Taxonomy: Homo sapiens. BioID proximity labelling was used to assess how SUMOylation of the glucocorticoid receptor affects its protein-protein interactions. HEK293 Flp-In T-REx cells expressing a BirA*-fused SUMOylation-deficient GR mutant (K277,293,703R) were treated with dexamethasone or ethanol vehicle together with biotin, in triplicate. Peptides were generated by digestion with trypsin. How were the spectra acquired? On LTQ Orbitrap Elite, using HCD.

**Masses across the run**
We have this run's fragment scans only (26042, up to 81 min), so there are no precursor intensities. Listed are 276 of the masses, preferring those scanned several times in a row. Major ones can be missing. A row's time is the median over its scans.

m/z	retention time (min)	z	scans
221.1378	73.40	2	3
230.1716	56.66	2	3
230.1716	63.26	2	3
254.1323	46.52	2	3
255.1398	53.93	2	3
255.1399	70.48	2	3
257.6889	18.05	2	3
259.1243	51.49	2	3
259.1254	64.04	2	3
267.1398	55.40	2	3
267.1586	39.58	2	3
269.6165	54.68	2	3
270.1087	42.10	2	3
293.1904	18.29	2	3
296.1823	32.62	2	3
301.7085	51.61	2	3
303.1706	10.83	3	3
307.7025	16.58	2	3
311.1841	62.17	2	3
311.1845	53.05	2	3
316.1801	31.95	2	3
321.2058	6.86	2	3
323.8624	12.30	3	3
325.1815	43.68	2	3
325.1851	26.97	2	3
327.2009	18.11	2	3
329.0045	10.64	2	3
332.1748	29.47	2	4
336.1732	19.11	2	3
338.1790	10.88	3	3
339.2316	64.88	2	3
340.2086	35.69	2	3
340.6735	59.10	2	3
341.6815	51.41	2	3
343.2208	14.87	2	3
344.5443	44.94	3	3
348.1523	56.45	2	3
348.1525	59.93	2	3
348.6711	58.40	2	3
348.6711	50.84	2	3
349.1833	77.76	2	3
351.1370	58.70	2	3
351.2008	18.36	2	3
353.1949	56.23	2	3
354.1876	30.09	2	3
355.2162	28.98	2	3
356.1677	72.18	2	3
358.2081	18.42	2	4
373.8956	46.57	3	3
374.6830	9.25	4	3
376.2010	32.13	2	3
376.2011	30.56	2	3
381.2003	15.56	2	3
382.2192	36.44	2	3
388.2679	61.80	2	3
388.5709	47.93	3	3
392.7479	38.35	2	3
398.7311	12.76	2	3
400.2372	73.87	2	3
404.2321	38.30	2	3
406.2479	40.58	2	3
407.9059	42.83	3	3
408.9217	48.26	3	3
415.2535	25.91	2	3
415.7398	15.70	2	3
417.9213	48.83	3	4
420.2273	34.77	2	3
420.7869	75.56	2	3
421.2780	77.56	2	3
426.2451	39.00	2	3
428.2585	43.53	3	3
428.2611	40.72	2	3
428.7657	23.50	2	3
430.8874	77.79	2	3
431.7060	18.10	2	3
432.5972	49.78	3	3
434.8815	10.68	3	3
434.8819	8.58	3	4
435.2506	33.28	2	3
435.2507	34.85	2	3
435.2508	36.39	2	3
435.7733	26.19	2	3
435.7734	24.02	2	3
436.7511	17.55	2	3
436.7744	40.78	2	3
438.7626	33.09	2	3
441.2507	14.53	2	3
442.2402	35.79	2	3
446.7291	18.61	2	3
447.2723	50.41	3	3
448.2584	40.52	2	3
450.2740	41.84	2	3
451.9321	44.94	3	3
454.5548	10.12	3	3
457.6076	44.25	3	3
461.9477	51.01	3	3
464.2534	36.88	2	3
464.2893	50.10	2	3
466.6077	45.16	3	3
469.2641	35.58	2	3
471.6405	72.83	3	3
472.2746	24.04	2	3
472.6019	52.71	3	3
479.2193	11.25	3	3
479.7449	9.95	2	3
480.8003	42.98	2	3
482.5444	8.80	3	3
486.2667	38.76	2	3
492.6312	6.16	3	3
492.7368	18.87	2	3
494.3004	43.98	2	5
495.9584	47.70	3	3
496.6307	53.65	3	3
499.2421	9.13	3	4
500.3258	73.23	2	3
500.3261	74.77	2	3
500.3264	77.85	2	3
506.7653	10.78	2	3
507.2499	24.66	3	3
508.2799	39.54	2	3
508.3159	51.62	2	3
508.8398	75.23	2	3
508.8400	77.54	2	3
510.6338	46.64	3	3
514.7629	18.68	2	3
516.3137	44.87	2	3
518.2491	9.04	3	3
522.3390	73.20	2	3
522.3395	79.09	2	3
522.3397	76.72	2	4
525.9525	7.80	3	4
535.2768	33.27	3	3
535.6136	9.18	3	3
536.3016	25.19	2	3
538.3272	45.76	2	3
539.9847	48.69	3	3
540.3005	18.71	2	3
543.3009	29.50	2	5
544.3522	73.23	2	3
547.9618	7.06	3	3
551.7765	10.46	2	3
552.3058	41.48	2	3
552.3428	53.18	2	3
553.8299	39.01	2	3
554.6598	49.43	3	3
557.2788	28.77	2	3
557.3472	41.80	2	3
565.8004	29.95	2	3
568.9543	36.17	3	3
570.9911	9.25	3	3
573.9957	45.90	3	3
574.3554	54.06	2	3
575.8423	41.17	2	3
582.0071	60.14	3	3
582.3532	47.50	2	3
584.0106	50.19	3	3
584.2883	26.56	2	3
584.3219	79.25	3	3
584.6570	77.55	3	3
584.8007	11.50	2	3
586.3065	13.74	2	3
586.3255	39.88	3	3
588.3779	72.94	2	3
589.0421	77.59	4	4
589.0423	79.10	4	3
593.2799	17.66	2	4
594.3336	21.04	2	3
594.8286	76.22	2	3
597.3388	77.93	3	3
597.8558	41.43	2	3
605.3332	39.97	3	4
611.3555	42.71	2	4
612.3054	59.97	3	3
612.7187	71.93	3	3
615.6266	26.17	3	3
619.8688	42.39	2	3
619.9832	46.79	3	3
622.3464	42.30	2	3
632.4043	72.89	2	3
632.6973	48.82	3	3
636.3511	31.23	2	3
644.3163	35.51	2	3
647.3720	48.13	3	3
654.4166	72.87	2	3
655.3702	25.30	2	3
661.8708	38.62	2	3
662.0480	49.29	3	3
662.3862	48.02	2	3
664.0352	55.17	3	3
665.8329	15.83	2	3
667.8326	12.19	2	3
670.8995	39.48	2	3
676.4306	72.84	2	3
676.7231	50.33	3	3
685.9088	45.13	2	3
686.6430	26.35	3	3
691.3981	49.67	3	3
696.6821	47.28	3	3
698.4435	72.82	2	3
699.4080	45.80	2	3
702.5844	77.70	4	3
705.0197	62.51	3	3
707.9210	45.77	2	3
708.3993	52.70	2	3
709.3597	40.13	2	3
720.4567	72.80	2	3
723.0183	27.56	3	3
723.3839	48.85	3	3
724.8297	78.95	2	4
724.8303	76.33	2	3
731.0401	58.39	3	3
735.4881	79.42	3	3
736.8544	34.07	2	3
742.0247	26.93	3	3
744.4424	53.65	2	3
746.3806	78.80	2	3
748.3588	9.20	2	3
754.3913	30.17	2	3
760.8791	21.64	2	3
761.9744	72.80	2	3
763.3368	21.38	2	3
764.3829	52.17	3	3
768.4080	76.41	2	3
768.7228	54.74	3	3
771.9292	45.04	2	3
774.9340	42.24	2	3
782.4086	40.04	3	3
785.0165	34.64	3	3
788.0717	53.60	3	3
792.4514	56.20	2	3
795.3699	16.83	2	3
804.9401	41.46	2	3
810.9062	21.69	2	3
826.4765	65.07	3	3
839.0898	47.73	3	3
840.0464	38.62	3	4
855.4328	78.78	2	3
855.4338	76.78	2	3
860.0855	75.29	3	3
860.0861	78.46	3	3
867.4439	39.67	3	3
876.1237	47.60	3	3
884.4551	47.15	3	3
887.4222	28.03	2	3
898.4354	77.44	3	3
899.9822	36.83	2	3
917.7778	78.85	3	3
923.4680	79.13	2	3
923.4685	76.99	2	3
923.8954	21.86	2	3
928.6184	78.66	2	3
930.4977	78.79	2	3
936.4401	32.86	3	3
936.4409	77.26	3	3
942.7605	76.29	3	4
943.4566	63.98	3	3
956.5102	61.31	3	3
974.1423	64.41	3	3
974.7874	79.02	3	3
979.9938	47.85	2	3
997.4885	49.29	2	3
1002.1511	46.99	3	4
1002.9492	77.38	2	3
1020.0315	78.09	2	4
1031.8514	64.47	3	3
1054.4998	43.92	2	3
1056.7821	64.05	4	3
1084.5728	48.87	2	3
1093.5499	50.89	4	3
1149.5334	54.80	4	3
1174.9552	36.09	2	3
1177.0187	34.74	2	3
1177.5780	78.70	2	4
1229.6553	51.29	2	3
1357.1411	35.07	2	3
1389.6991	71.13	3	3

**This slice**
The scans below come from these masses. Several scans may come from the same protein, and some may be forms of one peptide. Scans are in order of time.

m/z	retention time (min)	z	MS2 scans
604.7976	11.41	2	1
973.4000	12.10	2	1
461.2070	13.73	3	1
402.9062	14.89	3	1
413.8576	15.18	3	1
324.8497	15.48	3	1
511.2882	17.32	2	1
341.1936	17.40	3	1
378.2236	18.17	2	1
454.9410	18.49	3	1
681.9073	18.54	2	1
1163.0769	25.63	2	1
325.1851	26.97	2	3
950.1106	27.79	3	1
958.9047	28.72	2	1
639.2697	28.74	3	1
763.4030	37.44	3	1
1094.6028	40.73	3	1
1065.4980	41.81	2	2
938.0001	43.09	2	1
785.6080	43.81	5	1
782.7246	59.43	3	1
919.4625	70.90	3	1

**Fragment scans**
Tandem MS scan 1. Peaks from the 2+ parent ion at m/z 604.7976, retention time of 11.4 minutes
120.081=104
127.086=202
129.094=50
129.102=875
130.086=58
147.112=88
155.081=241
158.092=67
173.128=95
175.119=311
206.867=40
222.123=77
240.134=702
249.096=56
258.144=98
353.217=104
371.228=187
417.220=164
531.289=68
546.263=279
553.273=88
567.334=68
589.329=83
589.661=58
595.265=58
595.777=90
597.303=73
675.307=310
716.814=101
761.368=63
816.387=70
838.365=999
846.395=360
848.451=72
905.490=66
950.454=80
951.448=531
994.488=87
Peaks accounted for: 838.365 (y6+) | 240.134 (b2-H2O+) | 951.448 (y7+) | 175.119 (y1+) | 675.307 (y5+) | 546.263 (y4+) | 371.228 (b3+) | 417.220 (y3+) | 353.217 (b3-H2O+) | 258.144 (b2+) | 158.092 (y1-NH3+)
Best hit: EKIYEEQNR - near certain, 99%

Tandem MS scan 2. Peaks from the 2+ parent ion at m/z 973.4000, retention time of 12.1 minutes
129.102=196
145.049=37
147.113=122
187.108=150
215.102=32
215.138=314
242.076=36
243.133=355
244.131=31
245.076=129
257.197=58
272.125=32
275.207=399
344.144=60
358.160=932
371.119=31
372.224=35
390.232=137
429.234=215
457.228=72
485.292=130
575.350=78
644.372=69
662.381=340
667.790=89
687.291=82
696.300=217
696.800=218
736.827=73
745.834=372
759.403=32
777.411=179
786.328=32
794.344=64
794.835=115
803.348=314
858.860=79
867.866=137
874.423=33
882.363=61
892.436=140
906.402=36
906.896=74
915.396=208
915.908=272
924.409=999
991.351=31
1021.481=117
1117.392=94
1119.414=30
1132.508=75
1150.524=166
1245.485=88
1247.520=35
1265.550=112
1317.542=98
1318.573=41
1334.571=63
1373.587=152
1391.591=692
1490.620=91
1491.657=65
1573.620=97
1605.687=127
Peaks accounted for: none made
Best hit: none found

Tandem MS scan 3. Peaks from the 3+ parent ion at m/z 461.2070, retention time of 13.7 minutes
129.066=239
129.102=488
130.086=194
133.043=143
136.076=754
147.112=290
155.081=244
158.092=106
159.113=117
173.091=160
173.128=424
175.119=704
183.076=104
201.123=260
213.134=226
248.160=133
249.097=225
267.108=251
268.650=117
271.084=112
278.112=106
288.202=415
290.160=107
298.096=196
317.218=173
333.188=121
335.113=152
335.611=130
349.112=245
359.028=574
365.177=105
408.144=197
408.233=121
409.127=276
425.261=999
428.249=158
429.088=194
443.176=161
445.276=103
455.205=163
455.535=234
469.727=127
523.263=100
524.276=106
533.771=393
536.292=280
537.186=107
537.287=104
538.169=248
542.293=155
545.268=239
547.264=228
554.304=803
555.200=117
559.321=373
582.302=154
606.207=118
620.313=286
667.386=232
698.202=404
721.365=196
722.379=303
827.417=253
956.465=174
Peaks accounted for: 425.261 (y3+) | 554.304 (y4+) | 175.119 (y1+) | 288.202 (y2+) | 698.202 (b5-NH3+) | 536.292 (y4-H2O+) | 409.127 (b3-NH3+) | 827.417 (y6+) | 267.108 (int HE) | 538.169 (b4-NH3+) | 349.112 (b5-H2O++) | 455.535 (prec-NH3+++) | 667.386 (y5+) | 547.264 (y8++) | 213.134 (y3++) | 249.097 (int HE-H2O) | 408.144 (b3-H2O+) | 298.096 (int C(+57.02)H) | 956.465 (y7+) | 455.205 (prec-H2O+++) | 133.043 (Imm-C(cam)) | 469.727 (y7-H2O++) | 408.233 (y3-NH3+) | 555.200 (b4+) | 268.650 (y4-H2O++) | 271.084 (b2-H2O+) | 537.186 (b4-H2O+) | 158.092 (y1-NH3+) | 365.177 (y8+++)
Best hit: QC(+57.02)HEC(+57.02)IEHIR - near certain, 99%

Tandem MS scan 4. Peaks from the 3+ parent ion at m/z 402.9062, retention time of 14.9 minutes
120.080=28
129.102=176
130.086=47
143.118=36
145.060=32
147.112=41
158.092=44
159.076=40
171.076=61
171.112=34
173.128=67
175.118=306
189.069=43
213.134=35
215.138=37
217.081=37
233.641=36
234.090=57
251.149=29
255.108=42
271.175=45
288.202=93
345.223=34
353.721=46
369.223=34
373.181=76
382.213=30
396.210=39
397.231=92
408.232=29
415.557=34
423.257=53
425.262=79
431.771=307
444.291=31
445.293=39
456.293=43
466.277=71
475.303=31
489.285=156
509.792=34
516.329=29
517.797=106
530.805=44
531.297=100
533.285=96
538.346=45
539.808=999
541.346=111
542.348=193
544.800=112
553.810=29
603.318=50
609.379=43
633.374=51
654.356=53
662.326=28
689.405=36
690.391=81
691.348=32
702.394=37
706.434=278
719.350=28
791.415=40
Peaks accounted for: 539.808 (y9++) | 431.771 (y7++) | 175.118 (y1+) | 706.434 (y6+) | 489.285 (y8++) | 531.297 (y9-NH3++) | 288.202 (y2+) | 397.231 (prec-NH3+++) | 425.262 (y3+) | 373.181 (int TDR) | 423.257 (y7-NH3++) | 353.721 (y6++) | 271.175 (y2-NH3+) | 538.346 (y4+) | 530.805 (y9-H2O++) | 158.092 (y1-NH3+) | 609.379 (y5+) | 217.081 (int TD) | 689.405 (y6-NH3+) | 213.134 (y3++) | 408.232 (y3-NH3+) | 251.149 (int LH)
Best hit: KTDRPALHLR - near certain, 99%
Probable co-eluting peptide: SGEGMGIR (2+, m/z 403.69): 145.060 (b2+) | 345.223 (y3+) | 533.285 (y5+) | 662.326 (y6+) | 719.350 (y7+)

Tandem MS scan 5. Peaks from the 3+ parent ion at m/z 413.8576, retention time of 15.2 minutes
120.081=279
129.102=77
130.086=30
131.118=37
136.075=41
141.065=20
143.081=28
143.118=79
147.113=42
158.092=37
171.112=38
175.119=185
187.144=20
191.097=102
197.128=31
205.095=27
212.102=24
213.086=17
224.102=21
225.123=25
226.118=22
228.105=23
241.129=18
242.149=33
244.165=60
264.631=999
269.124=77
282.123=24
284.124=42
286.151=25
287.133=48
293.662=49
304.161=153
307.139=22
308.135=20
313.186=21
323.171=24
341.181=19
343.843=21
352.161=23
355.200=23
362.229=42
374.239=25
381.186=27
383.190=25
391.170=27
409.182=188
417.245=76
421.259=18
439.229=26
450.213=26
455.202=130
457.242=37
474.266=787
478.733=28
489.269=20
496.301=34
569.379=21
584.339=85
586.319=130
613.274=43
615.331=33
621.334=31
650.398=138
Peaks accounted for: none made
Best hit: unknown

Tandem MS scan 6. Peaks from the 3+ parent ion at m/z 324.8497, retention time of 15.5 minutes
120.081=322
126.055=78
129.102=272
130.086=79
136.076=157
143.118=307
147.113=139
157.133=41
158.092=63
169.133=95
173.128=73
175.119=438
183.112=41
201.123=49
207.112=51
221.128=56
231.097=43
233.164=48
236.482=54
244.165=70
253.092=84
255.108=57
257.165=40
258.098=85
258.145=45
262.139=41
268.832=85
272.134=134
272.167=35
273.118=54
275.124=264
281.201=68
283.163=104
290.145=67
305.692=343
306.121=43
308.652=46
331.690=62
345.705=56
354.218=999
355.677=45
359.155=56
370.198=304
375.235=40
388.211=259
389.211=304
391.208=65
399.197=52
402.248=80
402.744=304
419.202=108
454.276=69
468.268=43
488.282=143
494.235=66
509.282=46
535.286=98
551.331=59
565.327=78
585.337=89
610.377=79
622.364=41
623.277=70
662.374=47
Peaks accounted for: 175.119 (y1+) | 370.198 (b3-H2O+) | 389.211 (y3+) | 275.124 (b2+) | 388.211 (b3+) | 488.282 (y4+) | 272.134 (y2-H2O+) | 585.337 (y5+) | 290.145 (y2+) | 158.092 (y1-NH3+) | 273.118 (y2-NH3+)
Best hit: HHIPVVDR - near certain, 99%

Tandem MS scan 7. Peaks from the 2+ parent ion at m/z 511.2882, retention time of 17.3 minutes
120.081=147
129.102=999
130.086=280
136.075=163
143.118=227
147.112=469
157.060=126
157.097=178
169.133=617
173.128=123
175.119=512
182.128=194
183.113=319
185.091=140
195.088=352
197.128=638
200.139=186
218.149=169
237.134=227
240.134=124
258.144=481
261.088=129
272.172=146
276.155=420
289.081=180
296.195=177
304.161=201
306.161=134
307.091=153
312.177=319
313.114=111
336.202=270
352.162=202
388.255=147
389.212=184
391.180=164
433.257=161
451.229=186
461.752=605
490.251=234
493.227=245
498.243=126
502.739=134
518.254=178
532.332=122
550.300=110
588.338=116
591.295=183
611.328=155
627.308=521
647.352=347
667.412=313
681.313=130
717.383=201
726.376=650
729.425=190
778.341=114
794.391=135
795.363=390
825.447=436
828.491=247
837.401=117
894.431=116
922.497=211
Peaks accounted for: 129.102 (y1-H2O+) | 726.376 (y6+) | 197.128 (b2+) | 169.133 (a2+) | 461.752 (y8++) | 627.308 (y5+) | 258.144 (y2-H2O+) | 147.112 (y1+) | 825.447 (y7+) | 276.155 (y2+) | 647.352 (int PVVHVD) | 130.086 (y1-NH3+) | 336.202 (int VVH) | 490.251 (y4+) | 922.497 (y8+) | 352.162 (int HVD) | 451.229 (int VHVD) | 296.195 (b3+) | 391.180 (y3+) | 433.257 (int PVVH)
Best hit: VPVVHVDEK - near certain, 99%
Probable co-eluting peptide: QVNYEVDR (2+, m/z 511.75): 175.119 (y1+) | 389.212 (y3+) | 518.254 (y4+) | 795.363 (y6+) | 894.431 (y7+)

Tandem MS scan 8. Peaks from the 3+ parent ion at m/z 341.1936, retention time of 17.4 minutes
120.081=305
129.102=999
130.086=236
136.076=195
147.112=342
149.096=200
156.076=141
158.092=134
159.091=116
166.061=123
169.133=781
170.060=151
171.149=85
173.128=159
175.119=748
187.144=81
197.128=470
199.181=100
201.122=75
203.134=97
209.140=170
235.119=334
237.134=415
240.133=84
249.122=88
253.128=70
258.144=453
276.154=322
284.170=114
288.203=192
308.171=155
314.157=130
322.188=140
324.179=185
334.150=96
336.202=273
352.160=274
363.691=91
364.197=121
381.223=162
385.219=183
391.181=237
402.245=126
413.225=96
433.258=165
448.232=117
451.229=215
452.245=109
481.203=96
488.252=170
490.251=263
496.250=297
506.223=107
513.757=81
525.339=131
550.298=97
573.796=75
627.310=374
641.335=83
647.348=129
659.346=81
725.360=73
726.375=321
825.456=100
The same neutral mass as scan 7, at another charge and at about the same time. The peaks in common include that scan's b2+, y1+, y2+, y3+, y4+, y5+ and y6+.
Peaks accounted for: 129.102 (y1-H2O+) | 169.133 (a2+) | 197.128 (b2+) | 258.144 (y2-H2O+) | 627.310 (y5+) | 147.112 (y1+) | 276.154 (y2+) | 726.375 (y6+) | 352.160 (int HVD) | 336.202 (int VVH) | 490.251 (y4+) | 391.181 (y3+) | 130.086 (y1-NH3+) | 451.229 (int VHVD) | 433.258 (int PVVH) | 308.171 (y8+++) | 314.157 (y5++) | 647.348 (int PVVHVD) | 413.225 (y7++) | 481.203 (int HVDE) | 363.691 (y6++)
Best hit: VPVVHVDEK - near certain, 99%

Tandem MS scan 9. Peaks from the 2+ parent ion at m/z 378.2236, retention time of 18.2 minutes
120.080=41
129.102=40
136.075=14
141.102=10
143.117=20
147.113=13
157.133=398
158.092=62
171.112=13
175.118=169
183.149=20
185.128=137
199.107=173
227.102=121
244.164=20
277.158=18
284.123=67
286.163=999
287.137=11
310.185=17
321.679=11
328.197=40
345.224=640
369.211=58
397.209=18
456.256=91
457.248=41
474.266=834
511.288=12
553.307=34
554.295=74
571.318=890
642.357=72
Peaks accounted for: 286.163 (y5++) | 571.318 (y5+) | 474.266 (y4+) | 345.224 (y3+) | 157.133 (a2+) | 199.107 (int PE-CO) | 175.118 (y1+) | 185.128 (b2+) | 227.102 (int PE) | 456.256 (y4-H2O+) | 554.295 (y5-NH3+) | 642.357 (y6+) | 284.123 (int PEG) | 158.092 (y1-NH3+) | 328.197 (y3-NH3+) | 553.307 (y5-H2O+) | 143.117 (int GL-CO) | 397.209 (int PEGL) | 277.158 (y5-H2O++) | 171.112 (int GL) | 321.679 (y6++)
Best hit: LAPEGLR - near certain, 98%

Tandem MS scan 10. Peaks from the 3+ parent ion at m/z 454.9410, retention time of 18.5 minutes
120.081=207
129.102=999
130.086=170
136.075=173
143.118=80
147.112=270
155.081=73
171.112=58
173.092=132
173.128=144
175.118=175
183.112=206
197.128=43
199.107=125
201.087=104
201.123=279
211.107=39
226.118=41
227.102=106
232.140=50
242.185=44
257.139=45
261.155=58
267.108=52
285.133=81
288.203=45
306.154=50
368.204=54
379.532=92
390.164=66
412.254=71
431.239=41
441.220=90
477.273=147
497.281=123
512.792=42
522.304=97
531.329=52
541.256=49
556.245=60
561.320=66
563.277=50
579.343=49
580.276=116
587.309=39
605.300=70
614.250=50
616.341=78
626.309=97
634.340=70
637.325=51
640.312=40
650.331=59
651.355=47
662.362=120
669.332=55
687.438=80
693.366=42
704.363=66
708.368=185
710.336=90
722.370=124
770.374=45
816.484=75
Peaks accounted for: 129.102 (y1-H2O+) | 201.123 (y4-NH3++) | 147.112 (y1+) | 130.086 (y1-NH3+) | 477.273 (y9++) | 687.438 (y7+) | 816.484 (y8+) | 561.320 (y11++) | 242.185 (b2+) | 197.128 (b4-NH3++) | 512.792 (y10++)
Best hit: LKPAHEGLVATVK - near certain, 99%

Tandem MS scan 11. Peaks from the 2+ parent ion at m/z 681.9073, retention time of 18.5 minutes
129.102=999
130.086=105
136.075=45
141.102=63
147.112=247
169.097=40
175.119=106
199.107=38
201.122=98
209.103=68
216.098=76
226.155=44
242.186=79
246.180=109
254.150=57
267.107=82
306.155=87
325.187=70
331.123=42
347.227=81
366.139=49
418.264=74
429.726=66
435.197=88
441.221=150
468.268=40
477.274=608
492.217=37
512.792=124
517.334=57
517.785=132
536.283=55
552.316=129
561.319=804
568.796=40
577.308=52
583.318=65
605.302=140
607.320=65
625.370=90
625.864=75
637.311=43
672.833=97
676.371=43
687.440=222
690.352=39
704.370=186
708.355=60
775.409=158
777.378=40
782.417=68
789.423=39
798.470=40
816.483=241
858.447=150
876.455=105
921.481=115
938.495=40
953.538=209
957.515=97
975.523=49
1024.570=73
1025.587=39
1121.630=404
Same neutral mass as scan 10, in a different charge state and at about the same time. The peaks in common include that scan's b2+, y1+, y7+, y8+, y9++, y10++ and y11++.
Peaks accounted for: 129.102 (y1-H2O+) | 561.319 (y11++) | 477.274 (y9++) | 1121.630 (y11+) | 147.112 (y1+) | 816.483 (y8+) | 687.440 (y7+) | 953.538 (y9+) | 605.302 (int PAHEGL) | 552.316 (y11-H2O++) | 512.792 (y10++) | 246.180 (y2+) | 130.086 (y1-NH3+) | 201.122 (int TV) | 625.370 (y12++) | 435.197 (int PAHE) | 306.155 (int PAH) | 267.107 (int HE) | 347.227 (y3+) | 242.186 (b2+) | 418.264 (y4+) | 1024.570 (y10+) | 209.103 (int AH) | 141.102 (int PA-CO) | 517.334 (y5+) | 226.155 (int KP) | 676.371 (b6+) | 798.470 (y8-H2O+) | 169.097 (int PA) | 468.268 (y9-H2O++) | 492.217 (int PAHEG)
Best hit: LKPAHEGLVATVK - near certain, 99%

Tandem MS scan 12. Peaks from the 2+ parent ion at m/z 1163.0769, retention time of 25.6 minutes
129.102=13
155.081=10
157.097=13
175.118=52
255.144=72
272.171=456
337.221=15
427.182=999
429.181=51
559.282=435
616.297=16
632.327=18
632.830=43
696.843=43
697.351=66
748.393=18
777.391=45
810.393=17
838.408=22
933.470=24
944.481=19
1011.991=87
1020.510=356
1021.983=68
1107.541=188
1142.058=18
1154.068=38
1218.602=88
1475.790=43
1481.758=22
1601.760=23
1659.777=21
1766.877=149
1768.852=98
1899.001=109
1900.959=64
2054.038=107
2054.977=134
Peaks accounted for: 272.171 (y2+) | 559.282 (y5+) | 1020.510 (y20++) | 1107.541 (y11+) | 1766.877 (b18+) | 1218.602 (b12+) | 1011.991 (y20-NH3++) | 255.144 (y2-NH3+) | 697.351 (y13++ 13C) | 175.118 (y1+) | 696.843 (y13++) | 1154.068 (prec-H2O++) | 933.470 (b10+) | 1601.760 (y15-NH3+) | 838.408 (y16++) | 632.327 (y12++) | 129.102 (a2+) | 157.097 (b2+) | 155.081 (int PG)
Best hit: GVEPGPLGPEERPPPAADASEPR - very likely, 90%

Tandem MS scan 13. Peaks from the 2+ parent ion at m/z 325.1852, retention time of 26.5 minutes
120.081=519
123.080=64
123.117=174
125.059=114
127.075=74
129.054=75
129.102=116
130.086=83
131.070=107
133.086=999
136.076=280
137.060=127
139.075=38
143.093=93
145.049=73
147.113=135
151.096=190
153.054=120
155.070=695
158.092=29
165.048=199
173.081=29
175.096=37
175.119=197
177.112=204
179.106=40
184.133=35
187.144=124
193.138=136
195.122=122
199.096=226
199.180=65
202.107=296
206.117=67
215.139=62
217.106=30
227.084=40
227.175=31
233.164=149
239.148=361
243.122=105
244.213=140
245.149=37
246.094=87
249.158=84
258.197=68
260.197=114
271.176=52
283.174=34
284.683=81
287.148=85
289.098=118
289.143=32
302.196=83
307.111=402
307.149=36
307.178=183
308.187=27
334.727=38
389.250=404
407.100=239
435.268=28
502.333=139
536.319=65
Peaks accounted for: none made
Best hit: no confident match

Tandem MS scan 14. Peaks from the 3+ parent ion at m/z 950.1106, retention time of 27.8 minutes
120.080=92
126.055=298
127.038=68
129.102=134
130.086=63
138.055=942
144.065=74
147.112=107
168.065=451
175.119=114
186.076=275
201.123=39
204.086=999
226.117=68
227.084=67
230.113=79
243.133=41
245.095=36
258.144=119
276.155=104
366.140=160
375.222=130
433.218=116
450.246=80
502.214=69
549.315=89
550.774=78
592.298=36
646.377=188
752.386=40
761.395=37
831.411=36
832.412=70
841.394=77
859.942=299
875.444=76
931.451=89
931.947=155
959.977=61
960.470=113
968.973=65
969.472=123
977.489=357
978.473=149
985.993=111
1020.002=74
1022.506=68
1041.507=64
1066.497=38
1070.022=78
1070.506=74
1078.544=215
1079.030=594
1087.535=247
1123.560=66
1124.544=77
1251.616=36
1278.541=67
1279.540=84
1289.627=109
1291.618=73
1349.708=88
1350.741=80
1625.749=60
Peaks accounted for: 204.086 (oxonium HexNAc) | 138.055 (oxonium HexNAc fragment) | 168.065 (oxonium HexNAc-2H2O) | 186.076 (oxonium HexNAc-H2O) | 1087.535 (Y1++) | 1078.544 (b10-H2O+) | 646.377 (y6+) | 366.140 (oxonium HexHexNAc) | 129.102 (y1-H2O+) | 375.222 (y3+) | 258.144 (y2-H2O+) | 433.218 (b4-NH3+) | 985.993 (Y0++) | 147.112 (y1+) | 276.155 (y2+) | 120.080 (Imm-F) | 549.315 (b5+) | 450.246 (b4+) | 230.113 (int QT) | 875.444 (y8+) | 144.065 (oxonium HexNAc fragment) | 1022.506 (y9+) | 1123.560 (y10+) | 130.086 (y1-NH3+) | 761.395 (y7+) | 831.411 (b8-NH3+) | 1251.616 (y11+)
Best hit: QAIHVGNQTFNDGTIVEK, glycosylated (about 876 Da of glycan, composition uncertain), taking the precursor as the M+1 isotope peak - very likely, 90%

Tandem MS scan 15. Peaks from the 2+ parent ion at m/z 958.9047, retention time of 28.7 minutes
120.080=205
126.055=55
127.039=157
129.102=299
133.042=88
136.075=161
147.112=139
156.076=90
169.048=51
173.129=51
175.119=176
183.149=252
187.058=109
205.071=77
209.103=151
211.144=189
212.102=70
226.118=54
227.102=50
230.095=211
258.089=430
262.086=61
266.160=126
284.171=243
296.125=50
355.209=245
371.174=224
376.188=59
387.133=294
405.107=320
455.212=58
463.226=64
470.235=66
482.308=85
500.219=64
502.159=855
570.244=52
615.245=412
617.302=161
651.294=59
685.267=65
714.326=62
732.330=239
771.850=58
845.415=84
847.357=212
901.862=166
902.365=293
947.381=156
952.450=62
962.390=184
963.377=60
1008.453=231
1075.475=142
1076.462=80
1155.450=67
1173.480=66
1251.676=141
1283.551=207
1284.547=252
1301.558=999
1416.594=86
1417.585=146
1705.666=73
Peaks accounted for: 1301.558 (y11+) | 502.159 (int PC(+57.02)ED) | 258.089 (int PC(+57.02)) | 615.245 (b5+) | 405.107 (int C(+57.02)ED) | 129.102 (y1-H2O+) | 387.133 (int PC(+57.02)E) | 902.365 (y15++ 13C) | 183.149 (a2+) | 1284.547 (y11-NH3+) | 355.209 (y3+) | 284.171 (y2+) | 732.330 (y6+) | 371.174 (b3+) | 847.357 (y7+) | 230.095 (int PC(+57.02)-CO) | 1283.551 (y11-H2O+) | 120.080 (Imm-F) | 211.144 (b2+) | 962.390 (y8+) | 901.862 (y15++) | 617.302 (y5+) | 209.103 (int AH) | 1075.475 (y9+) | 147.112 (y1+) | 266.160 (y2-H2O+) | 133.042 (Imm-C(cam)) | 1416.594 (y12+) | 1705.666 (y14+) | 470.235 (y4+) | 685.267 (int PELDDD) | 500.219 (b4+) | 714.326 (y6-H2O+) | 455.212 (int DPEL) | 570.244 (int PELDD) | 227.102 (int PE)
Best hit: LPC(+57.02)EDPELDDDFDAHK as its M+1 isotope - near certain, 99%

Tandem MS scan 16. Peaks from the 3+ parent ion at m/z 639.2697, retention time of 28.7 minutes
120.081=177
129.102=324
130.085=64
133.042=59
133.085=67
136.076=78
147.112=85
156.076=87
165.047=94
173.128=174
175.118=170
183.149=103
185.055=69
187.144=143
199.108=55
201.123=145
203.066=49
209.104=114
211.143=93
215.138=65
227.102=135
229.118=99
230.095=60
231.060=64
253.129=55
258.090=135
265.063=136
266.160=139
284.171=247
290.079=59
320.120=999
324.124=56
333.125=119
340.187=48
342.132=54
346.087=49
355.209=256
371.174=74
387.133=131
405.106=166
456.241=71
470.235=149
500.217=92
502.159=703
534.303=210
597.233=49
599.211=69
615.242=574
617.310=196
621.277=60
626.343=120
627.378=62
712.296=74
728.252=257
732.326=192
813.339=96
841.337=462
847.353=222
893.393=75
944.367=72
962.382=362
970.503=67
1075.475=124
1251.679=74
Peaks accounted for: 502.159 (int PC(+57.02)ED) | 615.242 (b5+) | 841.337 (b7+) | 962.382 (y8+) | 129.102 (y1-H2O+) | 728.252 (int PC(+57.02)EDPE) | 355.209 (y3+) | 284.171 (y2+) | 847.353 (y7+) | 732.326 (y6+) | 120.081 (Imm-F) | 405.106 (int C(+57.02)ED) | 470.235 (y4+) | 266.160 (y2-H2O+) | 387.133 (int PC(+57.02)E) | 1075.475 (y9+) | 183.149 (a2+) | 813.339 (a7+) | 211.143 (b2+) | 500.217 (b4+) | 147.112 (y1+) | 371.174 (b3+) | 712.296 (b6+) | 944.367 (y8-H2O+) | 599.211 (int PC(+57.02)EDP) | 130.085 (y1-NH3+) | 133.042 (Imm-C(cam)) | 597.233 (b5-H2O+) | 346.087 (int DDD) | 340.187 (int PEL)
Best hit: LPC(+57.02)EDPELDDDFDAHK - near certain, 98%

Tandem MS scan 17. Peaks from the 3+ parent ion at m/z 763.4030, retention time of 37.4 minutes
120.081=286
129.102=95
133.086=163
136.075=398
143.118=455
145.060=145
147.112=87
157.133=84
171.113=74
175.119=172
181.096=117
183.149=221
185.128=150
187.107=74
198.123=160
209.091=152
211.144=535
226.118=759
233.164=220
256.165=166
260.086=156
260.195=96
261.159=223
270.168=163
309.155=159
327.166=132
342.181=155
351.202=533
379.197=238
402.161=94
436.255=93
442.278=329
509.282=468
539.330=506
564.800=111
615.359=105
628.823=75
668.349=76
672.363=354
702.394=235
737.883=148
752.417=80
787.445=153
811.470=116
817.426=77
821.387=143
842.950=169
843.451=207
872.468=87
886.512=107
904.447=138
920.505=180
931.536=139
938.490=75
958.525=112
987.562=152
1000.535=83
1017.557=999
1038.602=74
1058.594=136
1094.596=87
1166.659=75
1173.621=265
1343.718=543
Peaks accounted for: 1017.557 (y9+) | 1343.718 (y12+) | 351.202 (a4+) | 509.282 (y9++) | 672.363 (y12++) | 379.197 (b4+) | 843.451 (y15++ 13C) | 920.505 (y8+) | 175.119 (y1+) | 842.950 (y15++) | 309.155 (int PTQ-H2O) | 342.181 (int PLM) | 209.091 (b2+) | 737.883 (y13++) | 327.166 (int PTQ) | 181.096 (a2+) | 564.800 (y10-NH3++) | 615.359 (y5+) | 436.255 (int LPQP) | 1000.535 (y9-NH3+) | 752.417 (y6+)
Best hit: (-17.03)-QPGLPQPLMPTQPPAHALQQR - near certain, 99%

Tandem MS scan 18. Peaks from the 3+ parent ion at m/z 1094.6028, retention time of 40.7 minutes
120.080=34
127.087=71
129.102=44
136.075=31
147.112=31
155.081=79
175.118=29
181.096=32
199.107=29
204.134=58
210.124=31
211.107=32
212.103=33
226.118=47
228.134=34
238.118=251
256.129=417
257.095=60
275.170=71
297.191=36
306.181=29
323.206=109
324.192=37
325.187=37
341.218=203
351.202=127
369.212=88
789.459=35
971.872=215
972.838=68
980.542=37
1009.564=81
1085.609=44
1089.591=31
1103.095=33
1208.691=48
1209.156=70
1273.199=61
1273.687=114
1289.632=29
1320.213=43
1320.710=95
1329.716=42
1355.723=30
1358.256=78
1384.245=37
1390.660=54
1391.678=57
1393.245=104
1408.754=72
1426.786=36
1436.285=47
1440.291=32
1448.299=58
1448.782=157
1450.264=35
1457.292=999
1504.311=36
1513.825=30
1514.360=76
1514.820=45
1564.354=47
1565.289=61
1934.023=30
Peaks accounted for: 1457.292 (y28++) | 256.129 (b3+) | 238.118 (b3-H2O+) | 341.218 (a4+) | 1448.782 (y28-NH3++) | 351.202 (b4-H2O+) | 1320.710 (y25-H2O++) | 369.212 (b4+) | 1009.564 (y10+) | 155.081 (b2+) | 1408.754 (y27++) | 127.087 (a2+) | 275.170 (y3+) | 1273.199 (y24++) | 1448.299 (y28-H2O++) | 204.134 (y2+) | 1564.354 (y30++) | 129.102 (y1-H2O+) | 1329.716 (y25++) | 325.187 (int NPL) | 1504.311 (b29++) | 228.134 (a3+) | 212.103 (int PN) | 181.096 (int PT-H2O) | 147.112 (y1+) | 1934.023 (y19+) | 1513.825 (y29++) | 199.107 (int PT)
Best hit: GPTLPTGLELVNRPPSSTELGRPNPLALEAGK - very likely, 90%

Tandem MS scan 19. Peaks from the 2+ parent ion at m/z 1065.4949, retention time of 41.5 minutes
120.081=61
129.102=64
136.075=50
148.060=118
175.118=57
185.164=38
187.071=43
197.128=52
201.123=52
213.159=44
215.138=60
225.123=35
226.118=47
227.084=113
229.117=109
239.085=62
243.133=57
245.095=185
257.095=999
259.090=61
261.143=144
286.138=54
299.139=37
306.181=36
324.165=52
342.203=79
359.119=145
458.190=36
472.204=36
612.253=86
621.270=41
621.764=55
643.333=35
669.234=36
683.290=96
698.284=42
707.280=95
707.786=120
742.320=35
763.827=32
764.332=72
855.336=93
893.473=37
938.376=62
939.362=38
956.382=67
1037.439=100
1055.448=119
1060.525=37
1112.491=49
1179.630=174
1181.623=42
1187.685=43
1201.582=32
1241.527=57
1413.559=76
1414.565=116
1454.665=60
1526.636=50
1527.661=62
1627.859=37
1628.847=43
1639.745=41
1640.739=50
Peaks accounted for: none made
Best hit: none found
A peptide near this m/z would explain some peaks: SVHC(+57.02)QAGDTVGEGDLLVELE (2+, m/z 1064.50): 148.060 (y1+) | 261.143 (y2+) | 324.165 (b3+) | 612.253 (b5+) | 683.290 (b6+) | 855.336 (b8+) | 956.382 (b9+) | 1241.527 (b12+) | 1639.745 (b16+)

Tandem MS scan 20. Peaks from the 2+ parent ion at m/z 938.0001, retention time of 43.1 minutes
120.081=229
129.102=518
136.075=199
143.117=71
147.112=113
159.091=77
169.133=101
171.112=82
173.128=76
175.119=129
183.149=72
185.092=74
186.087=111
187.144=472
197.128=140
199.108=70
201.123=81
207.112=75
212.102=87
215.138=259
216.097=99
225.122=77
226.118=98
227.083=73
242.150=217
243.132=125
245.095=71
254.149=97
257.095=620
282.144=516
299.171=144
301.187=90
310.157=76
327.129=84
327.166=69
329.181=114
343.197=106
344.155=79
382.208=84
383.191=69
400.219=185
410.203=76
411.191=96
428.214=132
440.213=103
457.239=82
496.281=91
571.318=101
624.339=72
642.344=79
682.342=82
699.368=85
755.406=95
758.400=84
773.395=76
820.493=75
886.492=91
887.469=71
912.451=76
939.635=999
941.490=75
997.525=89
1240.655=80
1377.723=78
Peaks accounted for: 129.102 (y1-H2O+) | 187.144 (a2+) | 215.138 (b2+) | 400.219 (b4+) | 299.171 (int LQG) | 197.128 (b2-H2O+) | 428.214 (int E(+57.02)LQ) | 329.181 (int LQS) | 147.112 (y1+) | 343.197 (b3+) | 382.208 (b4-H2O+) | 457.239 (int LQSQ) | 642.344 (b6+) | 344.155 (int QSQ) | 410.203 (int E(+57.02)LQ-H2O) | 941.490 (b8+) | 624.339 (b6-H2O+) | 887.469 (y15++) | 383.191 (b4-NH3+)
Best hit: TLQGLEIE(+57.02)LQSQLSMK - long shot, 25%; TLQGLE(+57.02)IELQSQLSMK - long shot, 5%; TLQGLEIELQSQLSM(+57.02)K - long shot, 5%
The peaks do not settle the modification site.

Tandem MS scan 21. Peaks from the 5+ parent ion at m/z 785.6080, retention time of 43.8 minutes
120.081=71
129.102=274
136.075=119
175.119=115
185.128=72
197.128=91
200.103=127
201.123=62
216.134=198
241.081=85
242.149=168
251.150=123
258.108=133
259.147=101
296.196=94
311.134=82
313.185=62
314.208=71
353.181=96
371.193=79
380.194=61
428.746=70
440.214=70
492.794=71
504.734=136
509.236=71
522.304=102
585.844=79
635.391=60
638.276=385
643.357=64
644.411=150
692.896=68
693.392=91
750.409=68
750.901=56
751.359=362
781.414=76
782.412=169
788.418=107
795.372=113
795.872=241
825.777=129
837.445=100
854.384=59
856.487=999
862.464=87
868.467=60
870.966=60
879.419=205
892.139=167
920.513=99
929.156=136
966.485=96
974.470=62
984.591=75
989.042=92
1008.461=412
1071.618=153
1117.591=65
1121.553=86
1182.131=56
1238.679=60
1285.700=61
Peaks accounted for: 856.487 (y8+) | 1008.461 (b8+) | 638.276 (b5+) | 751.359 (b6+) | 879.419 (b7+) | 216.134 (int SK) | 242.149 (int IQ) | 892.139 (y24+++) | 1071.618 (y10+) | 644.411 (y6+) | 504.734 (b8++) | 258.108 (int QE) | 825.777 (y22+++) | 200.103 (int QA) | 251.150 (b2+) | 175.119 (y1+) | 920.513 (y17++) | 353.181 (int EIQ-H2O) | 989.042 (y18++) | 693.392 (y13++ 13C) | 862.464 (y16-NH3++) | 1121.553 (b9+) | 371.193 (int EIQ) | 585.844 (y11++) | 984.591 (y9+) | 185.128 (int AL) | 492.794 (y9++) | 509.236 (b4+) | 440.214 (b7++) | 428.746 (y8++) | 750.409 (y14++) | 692.896 (y13++) | 1117.591 (y20++) | 643.357 (y12++) | 313.185 (int LQA) | 380.194 (b3+) | 1285.700 (y12+) | 868.467 (y23+++) | 870.966 (y16++)
Best hit: LHEEEIQELQAQIQEQHVQIDVDVSKPDLTAALR as its M+1 isotope - likely, 80%

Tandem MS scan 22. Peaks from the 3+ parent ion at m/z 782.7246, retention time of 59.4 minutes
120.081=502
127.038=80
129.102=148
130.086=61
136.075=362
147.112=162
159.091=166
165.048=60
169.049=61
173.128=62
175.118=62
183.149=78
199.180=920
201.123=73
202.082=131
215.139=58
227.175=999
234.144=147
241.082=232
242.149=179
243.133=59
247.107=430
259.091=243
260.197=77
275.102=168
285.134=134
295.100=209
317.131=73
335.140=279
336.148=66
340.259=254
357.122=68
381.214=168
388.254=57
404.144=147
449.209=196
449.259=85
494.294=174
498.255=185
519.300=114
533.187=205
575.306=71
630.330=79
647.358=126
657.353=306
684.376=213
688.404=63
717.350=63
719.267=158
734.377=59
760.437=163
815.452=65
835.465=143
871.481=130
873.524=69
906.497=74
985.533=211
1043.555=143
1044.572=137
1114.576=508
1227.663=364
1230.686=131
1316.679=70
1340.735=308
Peaks accounted for: 120.081 (Imm-F) | 247.107 (a2+) | 136.075 (Imm-Y) | 684.376 (y11++) | 533.187 (b4+) | 275.102 (b2+) | 159.091 (Imm-W) | 760.437 (y6+) | 147.112 (y1+) | 719.267 (b5+) | 129.102 (y1-H2O+) | 404.144 (b3+) | 1230.686 (y10+) | 647.358 (y5+) | 519.300 (y4+) | 630.330 (y5-NH3+) | 260.197 (y2+) | 873.524 (y7+) | 130.086 (y1-NH3+) | 388.254 (y3+)
Best hit: (-17.03)-QYEEWLFHTQQLLQMQLK - near certain, 99%

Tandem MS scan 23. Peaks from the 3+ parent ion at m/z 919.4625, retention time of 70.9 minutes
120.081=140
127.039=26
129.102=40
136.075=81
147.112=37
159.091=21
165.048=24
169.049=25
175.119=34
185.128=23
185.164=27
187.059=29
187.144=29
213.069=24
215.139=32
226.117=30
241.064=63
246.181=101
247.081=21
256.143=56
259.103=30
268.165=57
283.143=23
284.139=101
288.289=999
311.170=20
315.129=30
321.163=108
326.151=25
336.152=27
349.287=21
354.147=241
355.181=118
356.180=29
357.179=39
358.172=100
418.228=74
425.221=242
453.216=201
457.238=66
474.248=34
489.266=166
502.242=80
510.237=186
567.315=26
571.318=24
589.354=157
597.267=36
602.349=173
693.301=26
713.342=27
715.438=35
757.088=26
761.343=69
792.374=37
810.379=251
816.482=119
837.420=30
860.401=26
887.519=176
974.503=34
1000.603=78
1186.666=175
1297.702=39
Peaks accounted for: 810.379 (b8+) | 425.221 (a4+) | 354.147 (b3+) | 453.216 (b4+) | 510.237 (b5+) | 887.519 (y9+) | 1186.666 (y12+) | 602.349 (y6+) | 489.266 (y5+) | 120.081 (Imm-F) | 816.482 (y8+) | 246.181 (y2+) | 284.139 (int PW) | 358.172 (int VGSN) | 502.242 (int PWAF) | 1000.603 (y10+) | 418.228 (y4+) | 761.343 (int PWAFMQ) | 241.064 (b2+) | 256.143 (int PW-CO) | 129.102 (y1-H2O+) | 1297.702 (y13-NH3+) | 357.179 (int LAGD) | 792.374 (b8-H2O+) | 147.112 (y1+) | 597.267 (b6+) | 715.438 (y7+) | 215.139 (int TI) | 259.103 (int GSN) | 315.129 (int QGE) | 187.144 (int TI-CO) | 693.301 (b7-H2O+) | 326.151 (a3+) | 213.069 (a2+) | 185.128 (int IA) | 159.091 (Imm-W) | 311.170 (int NVP)
Best hit: C(+39.99)PLVGSNVPWAFMQGEIATILAGDVK - likely, 75%

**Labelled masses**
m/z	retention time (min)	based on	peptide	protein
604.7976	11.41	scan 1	EKIYEEQNR	KMT2D
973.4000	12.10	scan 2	no label	-
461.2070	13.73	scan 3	QC(+57.02)HEC(+57.02)IEHIR	CPVL
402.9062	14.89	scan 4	KTDRPALHLR	KMT2D
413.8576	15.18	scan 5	no label	-
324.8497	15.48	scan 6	HHIPVVDR	BMS1
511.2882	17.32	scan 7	VPVVHVDEK	NUP210
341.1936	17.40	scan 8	VPVVHVDEK	NUP210
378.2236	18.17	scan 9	LAPEGLR	KMT2D (or a close relative)
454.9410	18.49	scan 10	LKPAHEGLVATVK	NCOR2
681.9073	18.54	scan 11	LKPAHEGLVATVK	NCOR2
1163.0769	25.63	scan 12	GVEPGPLGPEERPPPAADASEPR	KMT2D
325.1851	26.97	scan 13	no label	-
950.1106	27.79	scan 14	QAIHVGNQTFNDGTIVEK with an N-glycan of about 876 Da, composition not settled, taking the precursor as the M+1 isotope peak	CPVL
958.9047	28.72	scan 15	LPC(+57.02)EDPELDDDFDAHK as its M+1 isotope	KMT2D
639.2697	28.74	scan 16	LPC(+57.02)EDPELDDDFDAHK	KMT2D
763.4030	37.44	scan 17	(-17.03)-QPGLPQPLMPTQPPAHALQQR	KMT2D
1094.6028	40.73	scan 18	GPTLPTGLELVNRPPSSTELGRPNPLALEAGK	KMT2D
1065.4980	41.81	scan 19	no label	-
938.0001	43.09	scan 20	TLQGLEIE(+57.02)LQSQLSMK (only a guess)	KRT19 (or a close relative), if the peptide is right
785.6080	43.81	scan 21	LHEEEIQELQAQIQEQHVQIDVDVSKPDLTAALR as its M+1 isotope (uncertain)	VIM, if the peptide is right
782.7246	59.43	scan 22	(-17.03)-QYEEWLFHTQQLLQMQLK	KMT2D
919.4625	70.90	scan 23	C(+39.99)PLVGSNVPWAFMQGEIATILAGDVK (uncertain)	IRF2BP2 (or a close relative), if the peptide is right

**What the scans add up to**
- Scans 1, 4, 9, 12, 15, 16, 17, 18 and 22: 8 peptides of Histone-lysine N-methyltransferase 2D (KMT2D, O14686). These scans cover residues 2096-2105, 2916-2922, 2954-3001, 3088-3110, 3322-3342, 3509-3526 and 5440-5448 of its 5537 residues. 1 of the peptides could also come from a close relative.
- Scans 3 and 14: 2 peptides of Probable serine carboxypeptidase CPVL (CPVL, Q9H3G5). These scans cover residues 270-279 and 340-357 of its 476 residues.